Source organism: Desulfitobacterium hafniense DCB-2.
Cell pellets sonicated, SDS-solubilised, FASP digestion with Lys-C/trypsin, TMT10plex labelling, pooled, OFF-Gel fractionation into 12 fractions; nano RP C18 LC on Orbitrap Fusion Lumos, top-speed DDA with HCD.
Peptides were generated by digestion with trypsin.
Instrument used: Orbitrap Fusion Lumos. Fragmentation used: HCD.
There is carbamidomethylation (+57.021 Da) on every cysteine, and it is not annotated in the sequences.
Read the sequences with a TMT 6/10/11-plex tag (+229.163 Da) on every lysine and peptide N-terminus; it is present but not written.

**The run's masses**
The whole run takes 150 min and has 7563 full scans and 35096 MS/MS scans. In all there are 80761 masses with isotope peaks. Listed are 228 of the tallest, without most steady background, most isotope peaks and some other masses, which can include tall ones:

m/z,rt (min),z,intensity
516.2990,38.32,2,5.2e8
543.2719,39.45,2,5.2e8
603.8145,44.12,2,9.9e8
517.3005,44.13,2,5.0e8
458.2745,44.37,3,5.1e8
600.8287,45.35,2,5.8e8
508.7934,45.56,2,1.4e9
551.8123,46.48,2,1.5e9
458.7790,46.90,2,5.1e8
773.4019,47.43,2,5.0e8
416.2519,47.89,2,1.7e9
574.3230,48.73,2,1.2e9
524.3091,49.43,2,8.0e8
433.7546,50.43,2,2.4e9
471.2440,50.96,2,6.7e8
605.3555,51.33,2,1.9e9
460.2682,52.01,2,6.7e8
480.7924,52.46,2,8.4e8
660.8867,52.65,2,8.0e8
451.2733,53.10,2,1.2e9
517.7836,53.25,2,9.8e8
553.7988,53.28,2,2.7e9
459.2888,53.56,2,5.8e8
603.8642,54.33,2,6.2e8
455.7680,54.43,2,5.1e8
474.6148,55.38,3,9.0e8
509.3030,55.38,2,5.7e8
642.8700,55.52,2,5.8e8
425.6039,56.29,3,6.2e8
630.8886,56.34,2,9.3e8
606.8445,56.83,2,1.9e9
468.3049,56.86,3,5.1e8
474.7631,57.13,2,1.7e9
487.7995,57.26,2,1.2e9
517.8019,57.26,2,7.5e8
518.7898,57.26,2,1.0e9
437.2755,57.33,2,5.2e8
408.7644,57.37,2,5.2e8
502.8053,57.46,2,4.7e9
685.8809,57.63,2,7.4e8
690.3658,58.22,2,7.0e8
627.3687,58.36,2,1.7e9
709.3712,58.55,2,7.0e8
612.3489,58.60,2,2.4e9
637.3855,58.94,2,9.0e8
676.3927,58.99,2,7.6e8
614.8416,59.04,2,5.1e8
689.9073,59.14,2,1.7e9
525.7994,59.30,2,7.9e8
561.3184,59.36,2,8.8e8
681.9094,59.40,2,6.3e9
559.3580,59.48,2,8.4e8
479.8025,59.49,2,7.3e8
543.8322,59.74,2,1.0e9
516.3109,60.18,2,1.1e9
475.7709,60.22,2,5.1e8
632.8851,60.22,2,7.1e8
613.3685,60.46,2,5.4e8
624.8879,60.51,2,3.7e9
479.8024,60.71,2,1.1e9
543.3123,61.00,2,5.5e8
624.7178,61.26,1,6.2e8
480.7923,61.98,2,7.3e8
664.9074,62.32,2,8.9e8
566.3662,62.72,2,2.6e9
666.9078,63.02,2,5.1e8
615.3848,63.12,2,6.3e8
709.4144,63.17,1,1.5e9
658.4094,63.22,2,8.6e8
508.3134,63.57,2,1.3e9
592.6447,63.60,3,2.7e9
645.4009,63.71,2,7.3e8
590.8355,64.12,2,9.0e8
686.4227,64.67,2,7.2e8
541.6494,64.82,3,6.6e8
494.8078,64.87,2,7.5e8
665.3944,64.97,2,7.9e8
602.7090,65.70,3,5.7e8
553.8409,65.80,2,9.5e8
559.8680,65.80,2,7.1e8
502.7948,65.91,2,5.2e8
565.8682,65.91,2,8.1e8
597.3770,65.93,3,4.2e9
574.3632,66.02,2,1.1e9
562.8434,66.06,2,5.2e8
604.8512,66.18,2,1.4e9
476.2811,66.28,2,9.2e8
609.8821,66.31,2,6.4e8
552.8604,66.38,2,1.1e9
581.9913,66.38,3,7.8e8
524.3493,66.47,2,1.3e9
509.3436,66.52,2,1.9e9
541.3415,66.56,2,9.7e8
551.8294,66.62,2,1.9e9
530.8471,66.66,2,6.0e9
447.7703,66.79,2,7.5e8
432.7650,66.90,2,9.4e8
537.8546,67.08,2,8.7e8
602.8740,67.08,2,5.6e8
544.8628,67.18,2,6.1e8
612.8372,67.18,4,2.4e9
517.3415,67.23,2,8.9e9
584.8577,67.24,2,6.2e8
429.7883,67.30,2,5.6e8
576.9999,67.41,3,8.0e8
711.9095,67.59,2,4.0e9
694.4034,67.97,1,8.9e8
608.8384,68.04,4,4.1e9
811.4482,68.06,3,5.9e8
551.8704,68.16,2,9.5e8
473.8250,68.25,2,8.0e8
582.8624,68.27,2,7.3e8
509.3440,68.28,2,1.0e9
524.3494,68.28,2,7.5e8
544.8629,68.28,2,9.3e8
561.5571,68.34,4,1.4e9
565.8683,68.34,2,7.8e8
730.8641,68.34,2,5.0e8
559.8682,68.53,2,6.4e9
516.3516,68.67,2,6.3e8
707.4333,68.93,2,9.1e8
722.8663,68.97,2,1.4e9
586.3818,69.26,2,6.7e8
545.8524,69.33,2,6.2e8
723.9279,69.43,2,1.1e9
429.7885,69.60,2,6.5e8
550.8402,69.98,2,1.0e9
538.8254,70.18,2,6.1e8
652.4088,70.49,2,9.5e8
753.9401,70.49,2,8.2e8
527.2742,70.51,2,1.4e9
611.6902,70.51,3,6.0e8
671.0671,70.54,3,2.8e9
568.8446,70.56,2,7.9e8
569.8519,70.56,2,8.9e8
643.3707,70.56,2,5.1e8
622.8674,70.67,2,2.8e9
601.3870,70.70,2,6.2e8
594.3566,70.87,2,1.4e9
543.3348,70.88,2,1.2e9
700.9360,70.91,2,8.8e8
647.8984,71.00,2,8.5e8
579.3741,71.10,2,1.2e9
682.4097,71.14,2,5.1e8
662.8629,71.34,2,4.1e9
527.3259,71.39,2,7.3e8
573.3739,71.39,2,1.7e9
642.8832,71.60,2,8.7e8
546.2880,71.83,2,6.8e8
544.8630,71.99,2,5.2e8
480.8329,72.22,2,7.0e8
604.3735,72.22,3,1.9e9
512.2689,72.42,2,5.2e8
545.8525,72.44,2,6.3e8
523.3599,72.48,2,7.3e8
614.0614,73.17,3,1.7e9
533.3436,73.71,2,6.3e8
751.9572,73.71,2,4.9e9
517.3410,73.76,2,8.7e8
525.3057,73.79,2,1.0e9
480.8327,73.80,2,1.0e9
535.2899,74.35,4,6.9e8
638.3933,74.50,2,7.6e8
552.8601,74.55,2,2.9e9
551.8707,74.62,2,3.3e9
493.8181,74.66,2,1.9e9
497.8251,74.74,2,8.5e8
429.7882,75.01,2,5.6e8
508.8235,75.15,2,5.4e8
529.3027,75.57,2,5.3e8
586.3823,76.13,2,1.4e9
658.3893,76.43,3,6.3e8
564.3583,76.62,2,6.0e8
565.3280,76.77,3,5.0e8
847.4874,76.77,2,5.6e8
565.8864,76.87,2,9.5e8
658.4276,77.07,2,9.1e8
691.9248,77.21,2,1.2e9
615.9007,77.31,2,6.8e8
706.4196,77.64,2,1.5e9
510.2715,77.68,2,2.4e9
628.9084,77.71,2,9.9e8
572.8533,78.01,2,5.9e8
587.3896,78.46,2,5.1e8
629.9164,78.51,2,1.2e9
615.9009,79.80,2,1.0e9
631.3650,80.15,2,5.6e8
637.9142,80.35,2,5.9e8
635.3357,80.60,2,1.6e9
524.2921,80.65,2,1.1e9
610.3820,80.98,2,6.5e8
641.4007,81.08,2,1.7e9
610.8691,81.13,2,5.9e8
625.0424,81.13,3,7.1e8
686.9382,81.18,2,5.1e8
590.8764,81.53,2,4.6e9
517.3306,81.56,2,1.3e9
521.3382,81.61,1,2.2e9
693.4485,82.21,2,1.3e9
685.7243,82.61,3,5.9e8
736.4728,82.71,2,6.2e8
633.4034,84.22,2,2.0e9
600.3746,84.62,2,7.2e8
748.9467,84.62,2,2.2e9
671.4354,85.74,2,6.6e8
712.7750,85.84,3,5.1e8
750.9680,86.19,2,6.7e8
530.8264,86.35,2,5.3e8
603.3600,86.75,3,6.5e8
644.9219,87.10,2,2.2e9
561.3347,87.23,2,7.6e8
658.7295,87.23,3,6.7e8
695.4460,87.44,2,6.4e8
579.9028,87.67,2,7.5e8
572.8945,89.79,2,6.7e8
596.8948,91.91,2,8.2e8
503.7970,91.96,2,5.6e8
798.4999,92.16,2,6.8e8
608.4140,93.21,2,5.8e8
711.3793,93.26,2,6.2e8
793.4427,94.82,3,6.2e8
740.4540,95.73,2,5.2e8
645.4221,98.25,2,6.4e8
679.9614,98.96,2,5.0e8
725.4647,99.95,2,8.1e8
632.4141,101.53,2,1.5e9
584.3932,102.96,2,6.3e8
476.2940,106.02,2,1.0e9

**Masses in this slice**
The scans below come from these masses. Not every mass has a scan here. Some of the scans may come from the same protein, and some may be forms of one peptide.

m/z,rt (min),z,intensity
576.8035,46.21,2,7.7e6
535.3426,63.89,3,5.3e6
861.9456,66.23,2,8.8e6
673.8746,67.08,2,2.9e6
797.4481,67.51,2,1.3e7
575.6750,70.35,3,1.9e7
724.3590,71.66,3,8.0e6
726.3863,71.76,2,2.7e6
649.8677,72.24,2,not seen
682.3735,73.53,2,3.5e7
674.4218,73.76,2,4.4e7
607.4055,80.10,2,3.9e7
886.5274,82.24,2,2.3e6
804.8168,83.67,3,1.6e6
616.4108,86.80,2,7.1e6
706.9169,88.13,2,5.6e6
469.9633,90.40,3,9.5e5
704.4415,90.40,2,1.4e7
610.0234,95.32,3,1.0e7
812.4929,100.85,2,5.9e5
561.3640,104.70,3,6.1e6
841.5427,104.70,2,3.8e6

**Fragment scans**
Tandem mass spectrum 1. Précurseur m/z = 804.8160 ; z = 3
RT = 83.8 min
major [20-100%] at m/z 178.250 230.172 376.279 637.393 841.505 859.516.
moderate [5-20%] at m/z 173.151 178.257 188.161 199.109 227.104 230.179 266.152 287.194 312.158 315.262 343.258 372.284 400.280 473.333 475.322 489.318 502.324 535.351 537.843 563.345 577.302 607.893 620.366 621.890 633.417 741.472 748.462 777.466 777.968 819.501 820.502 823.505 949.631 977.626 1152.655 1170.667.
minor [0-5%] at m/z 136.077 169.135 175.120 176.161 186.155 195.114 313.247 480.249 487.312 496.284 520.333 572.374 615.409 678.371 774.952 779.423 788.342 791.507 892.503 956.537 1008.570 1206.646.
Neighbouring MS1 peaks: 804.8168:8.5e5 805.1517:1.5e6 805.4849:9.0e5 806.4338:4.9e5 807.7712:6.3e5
Fragment annotation: none
Peptide call: unknown

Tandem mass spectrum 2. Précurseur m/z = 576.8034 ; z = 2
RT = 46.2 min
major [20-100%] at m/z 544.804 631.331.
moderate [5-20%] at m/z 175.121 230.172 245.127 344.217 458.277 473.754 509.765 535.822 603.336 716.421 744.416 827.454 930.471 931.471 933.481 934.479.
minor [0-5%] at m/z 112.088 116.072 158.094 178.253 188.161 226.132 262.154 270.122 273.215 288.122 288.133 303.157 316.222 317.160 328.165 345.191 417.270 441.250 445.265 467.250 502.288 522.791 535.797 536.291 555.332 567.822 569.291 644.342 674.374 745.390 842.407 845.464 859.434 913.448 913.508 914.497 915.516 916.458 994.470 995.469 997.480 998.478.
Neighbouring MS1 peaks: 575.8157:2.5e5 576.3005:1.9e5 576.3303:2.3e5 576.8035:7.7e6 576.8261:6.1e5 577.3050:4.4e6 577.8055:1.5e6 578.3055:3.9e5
Fragment annotation:
immonium R-NH3: 112.088
y1-NH3: 158.094
y1: 175.121
whole tag: 230.172
y2-NH3: 245.127
y2: 262.154
TGE internal: 288.122
a1: 316.222
y5-H2O^2: 317.160
b1: 344.217
y3-CH4SO: 345.191
a2: 417.270
b2: 445.265
y4-CH4SO: 458.277
b3: 502.288
parent-CH4SO^2: 544.804
a4: 603.336
b4: 631.331
y6-CH4SO: 644.342
a5: 716.421
b5: 744.416
y7-CH4SO: 745.390
b6-CH4SO: 827.454
Peptide call: NTGELM(+15.99)SR
Estimated probability: 99%

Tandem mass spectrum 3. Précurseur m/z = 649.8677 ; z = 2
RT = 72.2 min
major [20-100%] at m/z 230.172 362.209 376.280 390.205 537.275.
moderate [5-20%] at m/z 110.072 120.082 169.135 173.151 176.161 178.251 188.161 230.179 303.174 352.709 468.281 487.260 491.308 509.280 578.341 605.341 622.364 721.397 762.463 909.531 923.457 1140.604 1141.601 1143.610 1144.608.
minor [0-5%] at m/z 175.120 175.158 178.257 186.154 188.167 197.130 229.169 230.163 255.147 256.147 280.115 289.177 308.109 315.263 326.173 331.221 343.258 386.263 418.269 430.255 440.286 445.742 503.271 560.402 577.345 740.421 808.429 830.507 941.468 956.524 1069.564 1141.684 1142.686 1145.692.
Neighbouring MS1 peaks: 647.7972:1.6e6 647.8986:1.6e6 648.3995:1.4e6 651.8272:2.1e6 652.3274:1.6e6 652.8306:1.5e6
Fragment annotation: none
Peptide call: none found

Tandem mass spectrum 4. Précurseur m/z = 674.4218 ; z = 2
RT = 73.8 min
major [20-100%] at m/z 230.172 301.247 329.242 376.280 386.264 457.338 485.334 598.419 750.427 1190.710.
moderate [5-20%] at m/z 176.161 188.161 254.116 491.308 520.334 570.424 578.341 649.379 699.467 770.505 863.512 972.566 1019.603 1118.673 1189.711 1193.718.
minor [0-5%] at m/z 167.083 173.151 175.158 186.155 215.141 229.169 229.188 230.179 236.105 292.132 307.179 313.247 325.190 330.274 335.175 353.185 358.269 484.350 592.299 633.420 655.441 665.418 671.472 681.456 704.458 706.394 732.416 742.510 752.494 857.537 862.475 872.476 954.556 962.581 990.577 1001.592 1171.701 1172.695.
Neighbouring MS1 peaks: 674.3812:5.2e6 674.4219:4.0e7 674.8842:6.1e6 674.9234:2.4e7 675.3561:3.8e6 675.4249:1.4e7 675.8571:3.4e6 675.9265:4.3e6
Fragment annotation:
IT internal: 215.141
whole tag: 230.172
a1: 301.247
y4^2: 325.190
b1: 329.242
a2: 358.269
y1: 376.280
b2: 386.264
a3: 457.338
b3: 485.334
y2: 491.308
a4: 570.424
y3: 578.341
b4: 598.419
y4: 649.379
parent-H2O^2: 665.418
a5: 671.472
b5-H2O: 681.456
b5: 699.467
y5-H2O: 732.416
a6: 742.510
y5: 750.427
b6-H2O: 752.494
b6: 770.505
b7: 857.537
y6: 863.512
b8-H2O: 954.556
y7: 962.581
b8: 972.566
y8-H2O: 1001.592
y8: 1019.603
Peptide call: VGVITASDK
Estimated probability: 99%

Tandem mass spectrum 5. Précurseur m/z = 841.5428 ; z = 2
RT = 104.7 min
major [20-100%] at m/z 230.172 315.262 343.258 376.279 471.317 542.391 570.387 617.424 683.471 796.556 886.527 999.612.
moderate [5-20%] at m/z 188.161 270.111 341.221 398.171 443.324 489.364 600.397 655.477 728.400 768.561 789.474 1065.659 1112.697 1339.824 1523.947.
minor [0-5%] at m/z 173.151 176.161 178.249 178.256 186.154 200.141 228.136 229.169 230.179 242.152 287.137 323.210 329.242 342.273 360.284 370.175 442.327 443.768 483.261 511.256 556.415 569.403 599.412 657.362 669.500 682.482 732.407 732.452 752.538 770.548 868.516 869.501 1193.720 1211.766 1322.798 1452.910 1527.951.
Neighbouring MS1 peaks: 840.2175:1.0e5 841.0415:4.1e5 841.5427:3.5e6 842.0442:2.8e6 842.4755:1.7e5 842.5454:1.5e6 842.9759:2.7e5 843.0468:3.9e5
Fragment annotation:
QV-CO internal: 200.141
QV internal: 228.136
whole tag: 230.172
QL internal: 242.152
PGD internal: 270.111
a1: 315.262
QVL internal: 341.221
b1: 343.258
y1: 376.279
PGDQ internal: 398.171
a2: 443.324
y6^2: 443.768
b2: 471.317
y2: 489.364
PGDQL internal: 511.256
a3: 542.391
b3: 570.387
y3-H2O: 599.412
y3-NH3: 600.397
y3: 617.424
a4: 655.477
b4: 683.471
y4: 732.452
a5: 768.561
y5: 789.474
b5: 796.556
y6-H2O: 868.516
y6-NH3: 869.501
y6: 886.527
y7: 999.612
b8: 1065.659
y8: 1112.697
b9: 1193.720
y9: 1211.766
y10-NH3: 1322.798
y10: 1339.824
Peptide call: IQVLLPGDQLK
Estimated probability: 99%

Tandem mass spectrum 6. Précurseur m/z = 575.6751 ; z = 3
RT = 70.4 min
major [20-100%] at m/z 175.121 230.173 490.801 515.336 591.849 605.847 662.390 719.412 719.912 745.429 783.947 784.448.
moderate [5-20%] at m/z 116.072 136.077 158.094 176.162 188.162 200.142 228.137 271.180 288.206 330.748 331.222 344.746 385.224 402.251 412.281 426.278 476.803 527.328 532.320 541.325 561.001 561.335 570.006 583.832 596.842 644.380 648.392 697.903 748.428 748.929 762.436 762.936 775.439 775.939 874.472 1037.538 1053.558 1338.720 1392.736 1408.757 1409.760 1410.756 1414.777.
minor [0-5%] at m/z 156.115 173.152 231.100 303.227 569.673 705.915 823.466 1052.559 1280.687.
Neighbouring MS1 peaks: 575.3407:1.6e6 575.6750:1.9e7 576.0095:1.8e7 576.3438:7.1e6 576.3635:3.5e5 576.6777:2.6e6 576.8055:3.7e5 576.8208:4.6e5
Fragment annotation:
immonium Y: 136.077
y1-NH3: 158.094
y1: 175.121
LN-CO internal: 200.142
LN internal: 228.137
whole tag: 230.173
ET internal: 231.100
y2-NH3: 271.180
y2: 288.206
a1: 303.227
b1: 331.222
b2^2: 344.746
y3-NH3: 385.224
y3: 402.251
b3^2: 426.278
b4^2: 490.801
y4: 515.336
b5-H2O^2: 532.320
b5^2: 541.325
parent-H2O^3: 569.673
parent-NH3^3: 570.006
b6-H2O^2: 596.842
b6^2: 605.847
y5: 644.380
b7^2: 662.390
y9^2: 697.903
b8^2: 719.412
b8^2 13C: 719.912
y6: 745.429
y7: 874.472
y8: 1037.538
Peptide call: TKYETELNLR
Estimated probability: 99%

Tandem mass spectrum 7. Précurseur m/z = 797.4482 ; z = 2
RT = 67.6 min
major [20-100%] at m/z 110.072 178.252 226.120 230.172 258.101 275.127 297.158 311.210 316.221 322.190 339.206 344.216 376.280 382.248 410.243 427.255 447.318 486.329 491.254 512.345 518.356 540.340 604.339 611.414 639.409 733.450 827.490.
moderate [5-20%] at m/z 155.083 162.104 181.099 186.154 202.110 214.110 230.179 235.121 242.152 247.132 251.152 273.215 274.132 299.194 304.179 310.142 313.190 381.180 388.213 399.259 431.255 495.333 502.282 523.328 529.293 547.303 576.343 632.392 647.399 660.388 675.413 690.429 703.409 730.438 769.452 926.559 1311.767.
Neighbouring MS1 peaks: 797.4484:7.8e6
Fragment annotation:
whole tag: 230.172
a1: 316.221
b1: 344.216
y1: 376.280
b2-CH4SO: 427.255
y2: 447.318
b2: 491.254
y3: 518.356
b3-CH4SO: 540.340
a3: 576.343
b3: 604.339
b4-CH4SO: 639.409
y4: 647.399
a4: 675.413
b4: 703.409
y5-CH4SO: 730.438
y6-CH4SO: 827.490
y7-CH4SO: 926.559
Peptide call: NM(+15.99)IVPM(+15.99)EAAK
Estimated probability: 99%

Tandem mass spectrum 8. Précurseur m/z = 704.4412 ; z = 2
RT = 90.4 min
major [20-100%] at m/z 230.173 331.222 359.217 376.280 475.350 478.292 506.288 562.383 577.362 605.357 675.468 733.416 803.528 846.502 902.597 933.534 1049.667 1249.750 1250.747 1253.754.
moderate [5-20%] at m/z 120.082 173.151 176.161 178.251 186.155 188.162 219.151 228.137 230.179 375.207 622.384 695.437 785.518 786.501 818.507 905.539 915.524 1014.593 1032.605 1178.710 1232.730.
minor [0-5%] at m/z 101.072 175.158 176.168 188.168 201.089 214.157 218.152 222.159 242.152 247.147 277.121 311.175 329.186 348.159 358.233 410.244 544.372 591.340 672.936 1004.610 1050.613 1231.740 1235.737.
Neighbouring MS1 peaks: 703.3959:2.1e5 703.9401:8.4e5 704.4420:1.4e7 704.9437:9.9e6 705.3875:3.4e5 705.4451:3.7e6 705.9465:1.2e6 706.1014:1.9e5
Fragment annotation:
immonium Q: 101.072
immonium F: 120.082
QL-CO internal: 214.157
FV-CO internal: 219.151
VQ internal: 228.137
whole tag: 230.173
QL internal: 242.152
FV internal: 247.147
QLS-H2O internal: 311.175
QLS internal: 329.186
a1: 331.222
b1: 359.217
FVQ internal: 375.207
y1: 376.280
y2: 475.350
a2: 478.292
b2: 506.288
y3-H2O: 544.372
y3: 562.383
a3: 577.362
b3: 605.357
y4: 675.468
parent-H2O^2: 695.437
b4: 733.416
y5-H2O: 785.518
y5-NH3: 786.501
y5: 803.528
a5: 818.507
b5: 846.502
y6: 902.597
a6: 905.539
b6-H2O: 915.524
b6: 933.534
a7: 1004.610
b7-H2O: 1014.593
b7: 1032.605
y7: 1049.667
Peptide call: EFVQLSVK
Estimated probability: 99%

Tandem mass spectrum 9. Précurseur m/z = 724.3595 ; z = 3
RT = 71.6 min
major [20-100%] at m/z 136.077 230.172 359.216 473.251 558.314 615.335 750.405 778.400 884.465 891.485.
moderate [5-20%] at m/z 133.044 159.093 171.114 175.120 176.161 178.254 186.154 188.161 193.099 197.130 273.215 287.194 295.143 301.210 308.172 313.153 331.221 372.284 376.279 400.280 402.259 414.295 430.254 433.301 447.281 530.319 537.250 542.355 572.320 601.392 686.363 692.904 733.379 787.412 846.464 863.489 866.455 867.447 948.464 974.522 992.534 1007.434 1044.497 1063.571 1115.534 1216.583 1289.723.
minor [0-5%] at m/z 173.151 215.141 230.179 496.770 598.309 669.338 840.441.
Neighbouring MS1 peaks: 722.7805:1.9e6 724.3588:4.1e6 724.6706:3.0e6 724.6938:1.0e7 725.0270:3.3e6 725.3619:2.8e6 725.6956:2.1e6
Fragment annotation:
immonium C(cam): 133.044
immonium Y: 136.077
y1: 175.120
LT-H2O internal: 197.130
LT internal: 215.141
whole tag: 230.172
PTN-H2O internal: 295.143
PTN internal: 313.153
a1: 331.221
b1: 359.216
a2: 402.259
b2: 430.254
y5-CH4SO: 473.251
a3: 530.319
y5: 537.250
b3: 558.314
y6-CH4SO: 572.320
b4-NH3: 598.309
b4: 615.335
y7-CH4SO: 686.363
a5: 750.405
b5: 778.400
y8-CH4SO: 787.412
a6: 863.489
y9-CH4SO: 884.465
b6: 891.485
y9: 948.464
b7-H2O: 974.522
b7: 992.534
y10-CH4SO: 1044.497
b8: 1063.571
y11-CH4SO: 1115.534
y12-CH4SO: 1216.583
Peptide call: EAQGYLTACPTNVGTGM(+15.99)R
Estimated probability: 99%

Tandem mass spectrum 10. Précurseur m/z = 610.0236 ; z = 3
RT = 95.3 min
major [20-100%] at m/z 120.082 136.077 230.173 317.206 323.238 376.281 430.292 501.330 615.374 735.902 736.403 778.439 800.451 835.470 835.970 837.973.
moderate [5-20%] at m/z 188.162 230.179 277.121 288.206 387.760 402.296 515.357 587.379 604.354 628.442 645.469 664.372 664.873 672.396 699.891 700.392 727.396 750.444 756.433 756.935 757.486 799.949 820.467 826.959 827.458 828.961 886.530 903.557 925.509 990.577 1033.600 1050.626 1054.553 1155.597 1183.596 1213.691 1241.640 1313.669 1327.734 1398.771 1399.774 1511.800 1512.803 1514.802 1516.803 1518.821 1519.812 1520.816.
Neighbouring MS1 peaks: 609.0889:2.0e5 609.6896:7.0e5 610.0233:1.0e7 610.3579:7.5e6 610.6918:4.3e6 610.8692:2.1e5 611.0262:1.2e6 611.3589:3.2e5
Fragment annotation:
immonium F: 120.082
immonium Y: 136.077
whole tag: 230.173
FE internal: 277.121
b1: 317.206
y3^2: 323.238
y1: 376.281
y4^2: 387.760
a2: 402.296
b2: 430.292
b3: 501.330
y2-NH3: 515.357
a4: 587.379
parent-NH3^3: 604.354
b4: 615.374
y3-NH3: 628.442
y3: 645.469
y8^2: 664.372
y8^2 13C: 664.873
y9^2: 699.891
y9^2 13C: 700.392
a5: 750.444
y10^2: 756.433
y10^2 13C: 756.935
y4-NH3: 757.486
b5: 778.439
y5-NH3: 886.530
y5: 903.557
b6: 925.509
y6-NH3: 1033.600
y6: 1050.626
b7: 1054.553
a8: 1155.597
b8: 1183.596
y7: 1213.691
y8: 1327.734
y9: 1398.771
y9 13C: 1399.774
Peptide call: SIANYFEELRK
Estimated probability: 99%

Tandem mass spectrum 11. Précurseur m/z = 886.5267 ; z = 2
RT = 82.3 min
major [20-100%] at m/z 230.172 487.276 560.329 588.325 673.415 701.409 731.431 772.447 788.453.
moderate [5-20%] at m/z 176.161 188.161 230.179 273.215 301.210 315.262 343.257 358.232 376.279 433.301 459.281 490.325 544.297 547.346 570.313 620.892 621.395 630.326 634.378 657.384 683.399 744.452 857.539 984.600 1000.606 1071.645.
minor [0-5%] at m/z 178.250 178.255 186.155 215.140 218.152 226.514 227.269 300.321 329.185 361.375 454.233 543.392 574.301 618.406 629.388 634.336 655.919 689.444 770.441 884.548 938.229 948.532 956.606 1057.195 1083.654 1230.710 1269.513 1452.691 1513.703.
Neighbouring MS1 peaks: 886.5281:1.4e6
Fragment annotation:
TI internal: 215.140
whole tag: 230.172
a1: 273.215
b1: 301.210
b2: 358.232
y1: 376.279
y2: 433.301
a3: 459.281
b3: 487.276
y3: 490.325
y4: 547.346
a4: 560.329
b4-H2O: 570.313
b4: 588.325
y5: 634.378
a5: 673.415
b5-H2O: 683.399
b5: 701.409
y6: 731.431
a6: 744.452
y7-H2O: 770.441
b6: 772.447
y7: 788.453
a8: 956.606
b8: 984.600
y9: 1000.606
y10: 1071.645
Peptide call: AGETIALVGPSGGGK
Estimated probability: 99%

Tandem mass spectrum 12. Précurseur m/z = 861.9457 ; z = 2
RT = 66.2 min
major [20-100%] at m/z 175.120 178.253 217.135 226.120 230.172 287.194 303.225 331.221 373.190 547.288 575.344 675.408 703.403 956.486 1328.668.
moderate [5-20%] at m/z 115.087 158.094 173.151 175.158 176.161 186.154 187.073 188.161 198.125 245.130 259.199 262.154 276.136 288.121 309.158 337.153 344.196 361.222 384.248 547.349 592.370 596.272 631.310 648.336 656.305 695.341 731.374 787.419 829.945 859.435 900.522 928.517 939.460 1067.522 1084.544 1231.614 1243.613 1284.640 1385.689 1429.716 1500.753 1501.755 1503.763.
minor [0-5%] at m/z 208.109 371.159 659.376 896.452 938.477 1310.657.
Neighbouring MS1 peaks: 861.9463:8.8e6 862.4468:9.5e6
Fragment annotation:
y1-NH3: 158.094
y1: 175.120
whole tag: 230.172
y2-NH3: 245.130
y2: 262.154
TGE internal: 288.121
a1: 303.225
b1: 331.221
y3-NH3: 344.196
y3: 361.222
PFQ internal: 373.190
y5: 547.288
a3: 547.349
b3: 575.344
y6-NH3: 631.310
y6: 648.336
a4: 675.408
b4: 703.403
y7-CH4SO: 731.374
parent-CH4SO^2: 829.945
y8-CH4SO: 859.435
a6: 900.522
b6: 928.517
y9-CH4SO: 956.486
y10-CH4SO: 1084.544
y11-CH4SO: 1231.614
y12-CH4SO: 1328.668
Peptide call: TPFQPQM(+15.99)TGEVSR
Estimated probability: 99%

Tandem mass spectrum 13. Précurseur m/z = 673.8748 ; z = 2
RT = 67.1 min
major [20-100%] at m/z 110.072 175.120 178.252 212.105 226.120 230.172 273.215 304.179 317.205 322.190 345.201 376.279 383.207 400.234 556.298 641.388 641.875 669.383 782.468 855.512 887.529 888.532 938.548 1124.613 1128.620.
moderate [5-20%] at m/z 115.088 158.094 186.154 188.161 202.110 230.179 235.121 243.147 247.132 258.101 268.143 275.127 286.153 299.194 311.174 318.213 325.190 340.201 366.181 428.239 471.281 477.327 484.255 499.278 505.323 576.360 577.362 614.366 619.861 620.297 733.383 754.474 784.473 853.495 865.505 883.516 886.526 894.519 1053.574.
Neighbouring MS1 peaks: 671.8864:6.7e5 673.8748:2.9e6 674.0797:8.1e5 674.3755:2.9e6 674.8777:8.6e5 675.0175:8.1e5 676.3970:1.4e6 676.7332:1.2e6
Fragment annotation:
y1-NH3: 158.094
y1: 175.120
whole tag: 230.172
y2-NH3: 286.153
a1: 317.205
b1: 345.201
y3-NH3: 383.207
y3: 400.234
b2-CH4SO: 428.239
y4-NH3: 484.255
b3-CH4SO: 499.278
b4-CH4SO: 556.298
y5: 614.366
b4: 620.297
parent-CH4SO^2: 641.875
b5-CH4SO: 669.383
b5: 733.383
b6-CH4SO: 782.468
y7: 784.473
y8: 855.512
b7-CH4SO: 883.516
y9-CH4SO: 938.548
Peptide call: DM(+15.99)AGLLTPQR
Estimated probability: 99%

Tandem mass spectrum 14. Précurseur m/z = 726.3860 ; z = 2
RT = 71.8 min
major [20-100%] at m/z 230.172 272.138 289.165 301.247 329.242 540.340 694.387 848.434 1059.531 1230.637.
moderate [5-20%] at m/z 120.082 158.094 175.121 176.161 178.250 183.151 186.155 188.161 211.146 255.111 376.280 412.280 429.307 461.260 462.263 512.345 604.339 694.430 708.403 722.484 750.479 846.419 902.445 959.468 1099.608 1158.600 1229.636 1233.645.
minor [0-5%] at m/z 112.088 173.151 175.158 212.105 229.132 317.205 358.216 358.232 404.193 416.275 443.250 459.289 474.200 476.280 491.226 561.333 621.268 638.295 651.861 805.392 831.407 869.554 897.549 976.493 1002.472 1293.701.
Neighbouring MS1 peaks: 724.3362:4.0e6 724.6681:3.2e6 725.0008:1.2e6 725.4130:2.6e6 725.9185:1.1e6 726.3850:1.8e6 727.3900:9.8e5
Fragment annotation:
immonium R-NH3: 112.088
immonium F: 120.082
y1-NH3: 158.094
y1: 175.121
whole tag: 230.172
y2-NH3: 272.138
y2: 289.165
a1: 301.247
b1: 329.242
PIF internal: 358.216
y3: 404.193
b2-CH4SO: 412.280
y4-NH3: 474.200
b2: 476.280
y4: 491.226
b3-CH4SO: 540.340
b3: 604.339
y5-NH3: 621.268
y5: 638.295
parent-CH4SO^2: 694.387
b5-CH4SO: 750.479
y7-NH3: 831.407
y7: 848.434
b6-CH4SO: 897.549
y8-NH3: 959.468
y8: 976.493
y9-CH4SO: 1059.531
b8-CH4SO: 1099.608
Peptide call: VM(+15.99)QPIFSDNR
Estimated probability: 99%

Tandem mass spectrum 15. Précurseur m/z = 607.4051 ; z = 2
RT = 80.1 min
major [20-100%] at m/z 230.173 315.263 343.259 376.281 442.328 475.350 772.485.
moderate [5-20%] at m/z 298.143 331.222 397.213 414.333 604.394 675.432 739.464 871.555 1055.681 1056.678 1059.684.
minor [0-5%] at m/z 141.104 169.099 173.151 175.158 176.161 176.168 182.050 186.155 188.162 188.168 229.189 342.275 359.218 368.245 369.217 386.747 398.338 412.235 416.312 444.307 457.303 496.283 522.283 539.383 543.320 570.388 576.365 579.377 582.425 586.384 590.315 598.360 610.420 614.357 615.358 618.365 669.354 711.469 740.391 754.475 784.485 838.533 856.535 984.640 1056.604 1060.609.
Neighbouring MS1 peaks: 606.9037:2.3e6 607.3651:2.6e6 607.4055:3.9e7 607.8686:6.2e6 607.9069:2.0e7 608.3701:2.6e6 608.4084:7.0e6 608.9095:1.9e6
Fragment annotation:
PA-CO internal: 141.104
PA internal: 169.099
whole tag: 230.173
PAE internal: 298.143
a1: 315.263
b1: 343.259
y1: 376.281
y5^2: 386.747
VPAE internal: 397.213
a2: 414.333
b2: 442.328
y2: 475.350
b3: 539.383
a4: 582.425
y3-H2O: 586.384
y3: 604.394
b4: 610.420
y4: 675.432
a5: 711.469
b5: 739.464
y5-H2O: 754.475
y5: 772.485
b6: 838.533
y6: 871.555
Peptide call: LVPAEVK
Estimated probability: 99%

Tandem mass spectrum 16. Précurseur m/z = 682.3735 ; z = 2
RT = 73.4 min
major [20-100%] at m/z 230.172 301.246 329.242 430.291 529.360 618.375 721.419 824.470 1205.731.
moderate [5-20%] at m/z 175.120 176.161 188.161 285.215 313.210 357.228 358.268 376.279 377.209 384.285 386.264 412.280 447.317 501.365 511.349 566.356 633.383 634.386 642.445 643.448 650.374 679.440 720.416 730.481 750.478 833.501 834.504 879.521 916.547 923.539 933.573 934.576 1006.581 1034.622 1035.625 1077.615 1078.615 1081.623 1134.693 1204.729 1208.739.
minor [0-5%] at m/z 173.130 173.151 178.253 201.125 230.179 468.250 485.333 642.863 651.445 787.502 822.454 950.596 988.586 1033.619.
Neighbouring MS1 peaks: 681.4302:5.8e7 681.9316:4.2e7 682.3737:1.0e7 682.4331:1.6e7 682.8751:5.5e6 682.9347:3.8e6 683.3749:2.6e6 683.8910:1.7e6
Fragment annotation:
y1: 175.120
whole tag: 230.172
b1: 377.209
Peptide call: M(+15.99)VPGIAEVM(+15.99)R
Estimated probability: 60%

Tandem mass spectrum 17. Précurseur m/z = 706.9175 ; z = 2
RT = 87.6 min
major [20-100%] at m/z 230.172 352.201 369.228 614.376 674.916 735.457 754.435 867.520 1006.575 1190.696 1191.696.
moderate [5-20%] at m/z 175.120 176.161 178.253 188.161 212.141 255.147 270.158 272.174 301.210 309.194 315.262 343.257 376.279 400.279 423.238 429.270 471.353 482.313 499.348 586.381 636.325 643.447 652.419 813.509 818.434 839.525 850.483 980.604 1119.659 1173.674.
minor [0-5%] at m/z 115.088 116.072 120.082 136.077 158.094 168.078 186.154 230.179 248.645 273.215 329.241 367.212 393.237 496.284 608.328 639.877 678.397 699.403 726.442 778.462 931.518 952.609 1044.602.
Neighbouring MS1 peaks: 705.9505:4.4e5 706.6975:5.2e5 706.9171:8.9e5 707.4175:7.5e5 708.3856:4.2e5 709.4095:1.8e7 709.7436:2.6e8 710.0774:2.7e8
Fragment annotation:
y1-NH3: 158.094
y1: 175.120
whole tag: 230.172
y2-NH3: 255.147
y2: 272.174
a1: 315.262
b1: 343.257
y3-NH3: 352.201
y3: 369.228
b2: 400.279
a3: 471.353
y4: 482.313
b3: 499.348
a4: 586.381
b4: 614.376
y6: 652.419
parent-CH4SO^2: 674.916
y7-CH4SO: 735.457
b6-CH4SO: 754.435
b6: 818.434
y8-CH4SO: 850.483
b7-CH4SO: 867.520
b7: 931.518
b8-CH4SO: 980.604
y10-CH4SO: 1006.575
b8: 1044.602
Peptide call: LGVDM(+15.99)GILPPR
Estimated probability: 99%

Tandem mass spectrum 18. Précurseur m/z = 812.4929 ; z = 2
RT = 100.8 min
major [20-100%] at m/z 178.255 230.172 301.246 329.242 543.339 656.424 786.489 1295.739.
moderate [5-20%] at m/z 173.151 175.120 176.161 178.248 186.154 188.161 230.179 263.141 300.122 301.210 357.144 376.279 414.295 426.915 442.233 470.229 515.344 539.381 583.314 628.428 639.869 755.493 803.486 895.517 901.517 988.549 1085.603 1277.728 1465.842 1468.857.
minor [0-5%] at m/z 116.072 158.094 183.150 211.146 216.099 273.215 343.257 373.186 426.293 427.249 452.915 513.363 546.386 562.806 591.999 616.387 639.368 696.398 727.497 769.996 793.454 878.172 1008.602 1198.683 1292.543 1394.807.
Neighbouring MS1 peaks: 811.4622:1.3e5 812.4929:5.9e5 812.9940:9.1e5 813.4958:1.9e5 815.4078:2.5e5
Fragment annotation:
y1-NH3: 158.094
y1: 175.120
whole tag: 230.172
PSD internal: 300.122
a1: 301.246
b1: 329.242
PSDG internal: 357.144
y3-NH3: 373.186
b2: 426.293
PSDGI internal: 470.229
b3: 539.381
PSDGIL internal: 583.314
y5: 616.387
y12-H2O^2: 639.368
y7: 786.489
parent-H2O^2: 803.486
b7: 895.517
y8: 901.517
y9: 988.549
b8: 1008.602
y10: 1085.603
y11: 1198.683
y12-H2O: 1277.728
y12: 1295.739
Peptide call: VPLPSDGILLSQR
Estimated probability: 99%

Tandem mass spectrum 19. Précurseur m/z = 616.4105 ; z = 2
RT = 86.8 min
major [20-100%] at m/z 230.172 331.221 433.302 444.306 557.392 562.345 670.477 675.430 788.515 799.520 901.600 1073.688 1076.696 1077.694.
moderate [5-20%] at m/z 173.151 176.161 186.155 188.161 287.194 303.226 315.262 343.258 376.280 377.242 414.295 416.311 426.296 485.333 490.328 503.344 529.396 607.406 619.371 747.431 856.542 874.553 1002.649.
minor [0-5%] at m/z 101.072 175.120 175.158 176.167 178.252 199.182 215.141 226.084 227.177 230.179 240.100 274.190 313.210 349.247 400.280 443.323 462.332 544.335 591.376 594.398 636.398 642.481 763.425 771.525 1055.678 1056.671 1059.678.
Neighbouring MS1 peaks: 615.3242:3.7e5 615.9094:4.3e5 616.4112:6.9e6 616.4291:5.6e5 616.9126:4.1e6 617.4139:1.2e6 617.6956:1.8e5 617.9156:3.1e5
Fragment annotation:
LI-CO internal: 199.182
LI internal: 227.177
whole tag: 230.172
a1: 303.226
b1: 331.221
y1: 376.280
a2: 416.311
b2-H2O: 426.296
y2: 433.302
b2: 444.306
a3: 529.396
y3-H2O: 544.335
b3: 557.392
y3: 562.345
parent-H2O^2: 607.406
a4: 642.481
b4: 670.477
y4: 675.430
a5: 771.525
y5: 788.515
b5: 799.520
b6: 856.542
y6: 901.600
Peptide call: TLILEGK
Estimated probability: 80%
Alternatives: TLLLEGK (15%)
Mass alone cannot separate the I and L versions.

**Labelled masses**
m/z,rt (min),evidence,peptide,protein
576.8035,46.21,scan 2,NTGELM(+15.99)SR,ABC transporter related (B8FUE1)
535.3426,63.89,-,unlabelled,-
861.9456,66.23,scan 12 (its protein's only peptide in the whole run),TPFQPQM(+15.99)TGEVSR,Flagellar protein (B8FTQ5) (rests on one peptide)
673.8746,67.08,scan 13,DM(+15.99)AGLLTPQR,"Acetyl-CoA carboxylase, biotin carboxyl carrier protein (B8FQ65)"
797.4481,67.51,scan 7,NM(+15.99)IVPM(+15.99)EAAK,"Acetyl-CoA carboxylase, biotin carboxyl carrier protein (B8FQ65)"
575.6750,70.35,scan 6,TKYETELNLR,"KRT14 of Homo sapiens (or a close relative), a contaminant"
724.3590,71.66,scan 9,EAQGYLTACPTNVGTGM(+15.99)R,mcsB
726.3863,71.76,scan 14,VM(+15.99)QPIFSDNR,ABC transporter related (B8FUE1)
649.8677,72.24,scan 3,unlabelled,-
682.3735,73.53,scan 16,M(+15.99)VPGIAEVM(+15.99)R (uncertain),"Molybdenum cofactor synthesis domain protein (B8FNT4), if the peptide is right"
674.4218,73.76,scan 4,VGVITASDK,Molybdenum cofactor synthesis domain protein (B8FNT4)
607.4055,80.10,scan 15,LVPAEVK,"Acetyl-CoA carboxylase, biotin carboxyl carrier protein (B8FQ65)"
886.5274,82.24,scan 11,AGETIALVGPSGGGK,ABC transporter related (B8FUE1)
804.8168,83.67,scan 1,unlabelled,-
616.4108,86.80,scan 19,TLILEGK (I or L uncertain),ABC3 transporter permease protein domain-containing protein (B8FXS3)
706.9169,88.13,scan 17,LGVDM(+15.99)GILPPR,mcsB
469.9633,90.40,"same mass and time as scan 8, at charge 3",EFVQLSVK,"Acetyl-CoA carboxylase, biotin carboxyl carrier protein (B8FQ65)"
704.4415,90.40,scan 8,EFVQLSVK,"Acetyl-CoA carboxylase, biotin carboxyl carrier protein (B8FQ65)"
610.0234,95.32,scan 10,SIANYFEELRK,"Acetyl-CoA carboxylase, biotin carboxyl carrier protein (B8FQ65)"
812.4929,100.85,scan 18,VPLPSDGILLSQR,ABC3 transporter permease protein domain-containing protein (B8FXS3)
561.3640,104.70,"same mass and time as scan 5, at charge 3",IQVLLPGDQLK,mcsB
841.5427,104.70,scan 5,IQVLLPGDQLK,mcsB

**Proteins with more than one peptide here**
- Scans 2, 11 and 14: 3 peptides of ABC transporter related (Dhaf_2528, B8FUE1). These scans cover residues 114-121, 182-191 and 364-378 of its 580 residues.
- Scans 5, 9 and 17: 3 peptides of Protein-arginine kinase (mcsB, B8G1T2). These scans cover residues 124-134, 157-174 and 295-305 of its 350 residues.
- Scans 7, 8, 10, 13 and 15: 5 peptides of Acetyl-CoA carboxylase, biotin carboxyl carrier protein (Dhaf_3508, B8FQ65). These scans cover residues 100-107, 124-133, 175-184, 265-275 and 360-366 of its 621 residues.
- Scans 18 and 19: 2 peptides of ABC3 transporter permease protein domain-containing protein (Dhaf_4677, B8FXS3). These scans cover residues 154-160 and 541-553 of its 792 residues.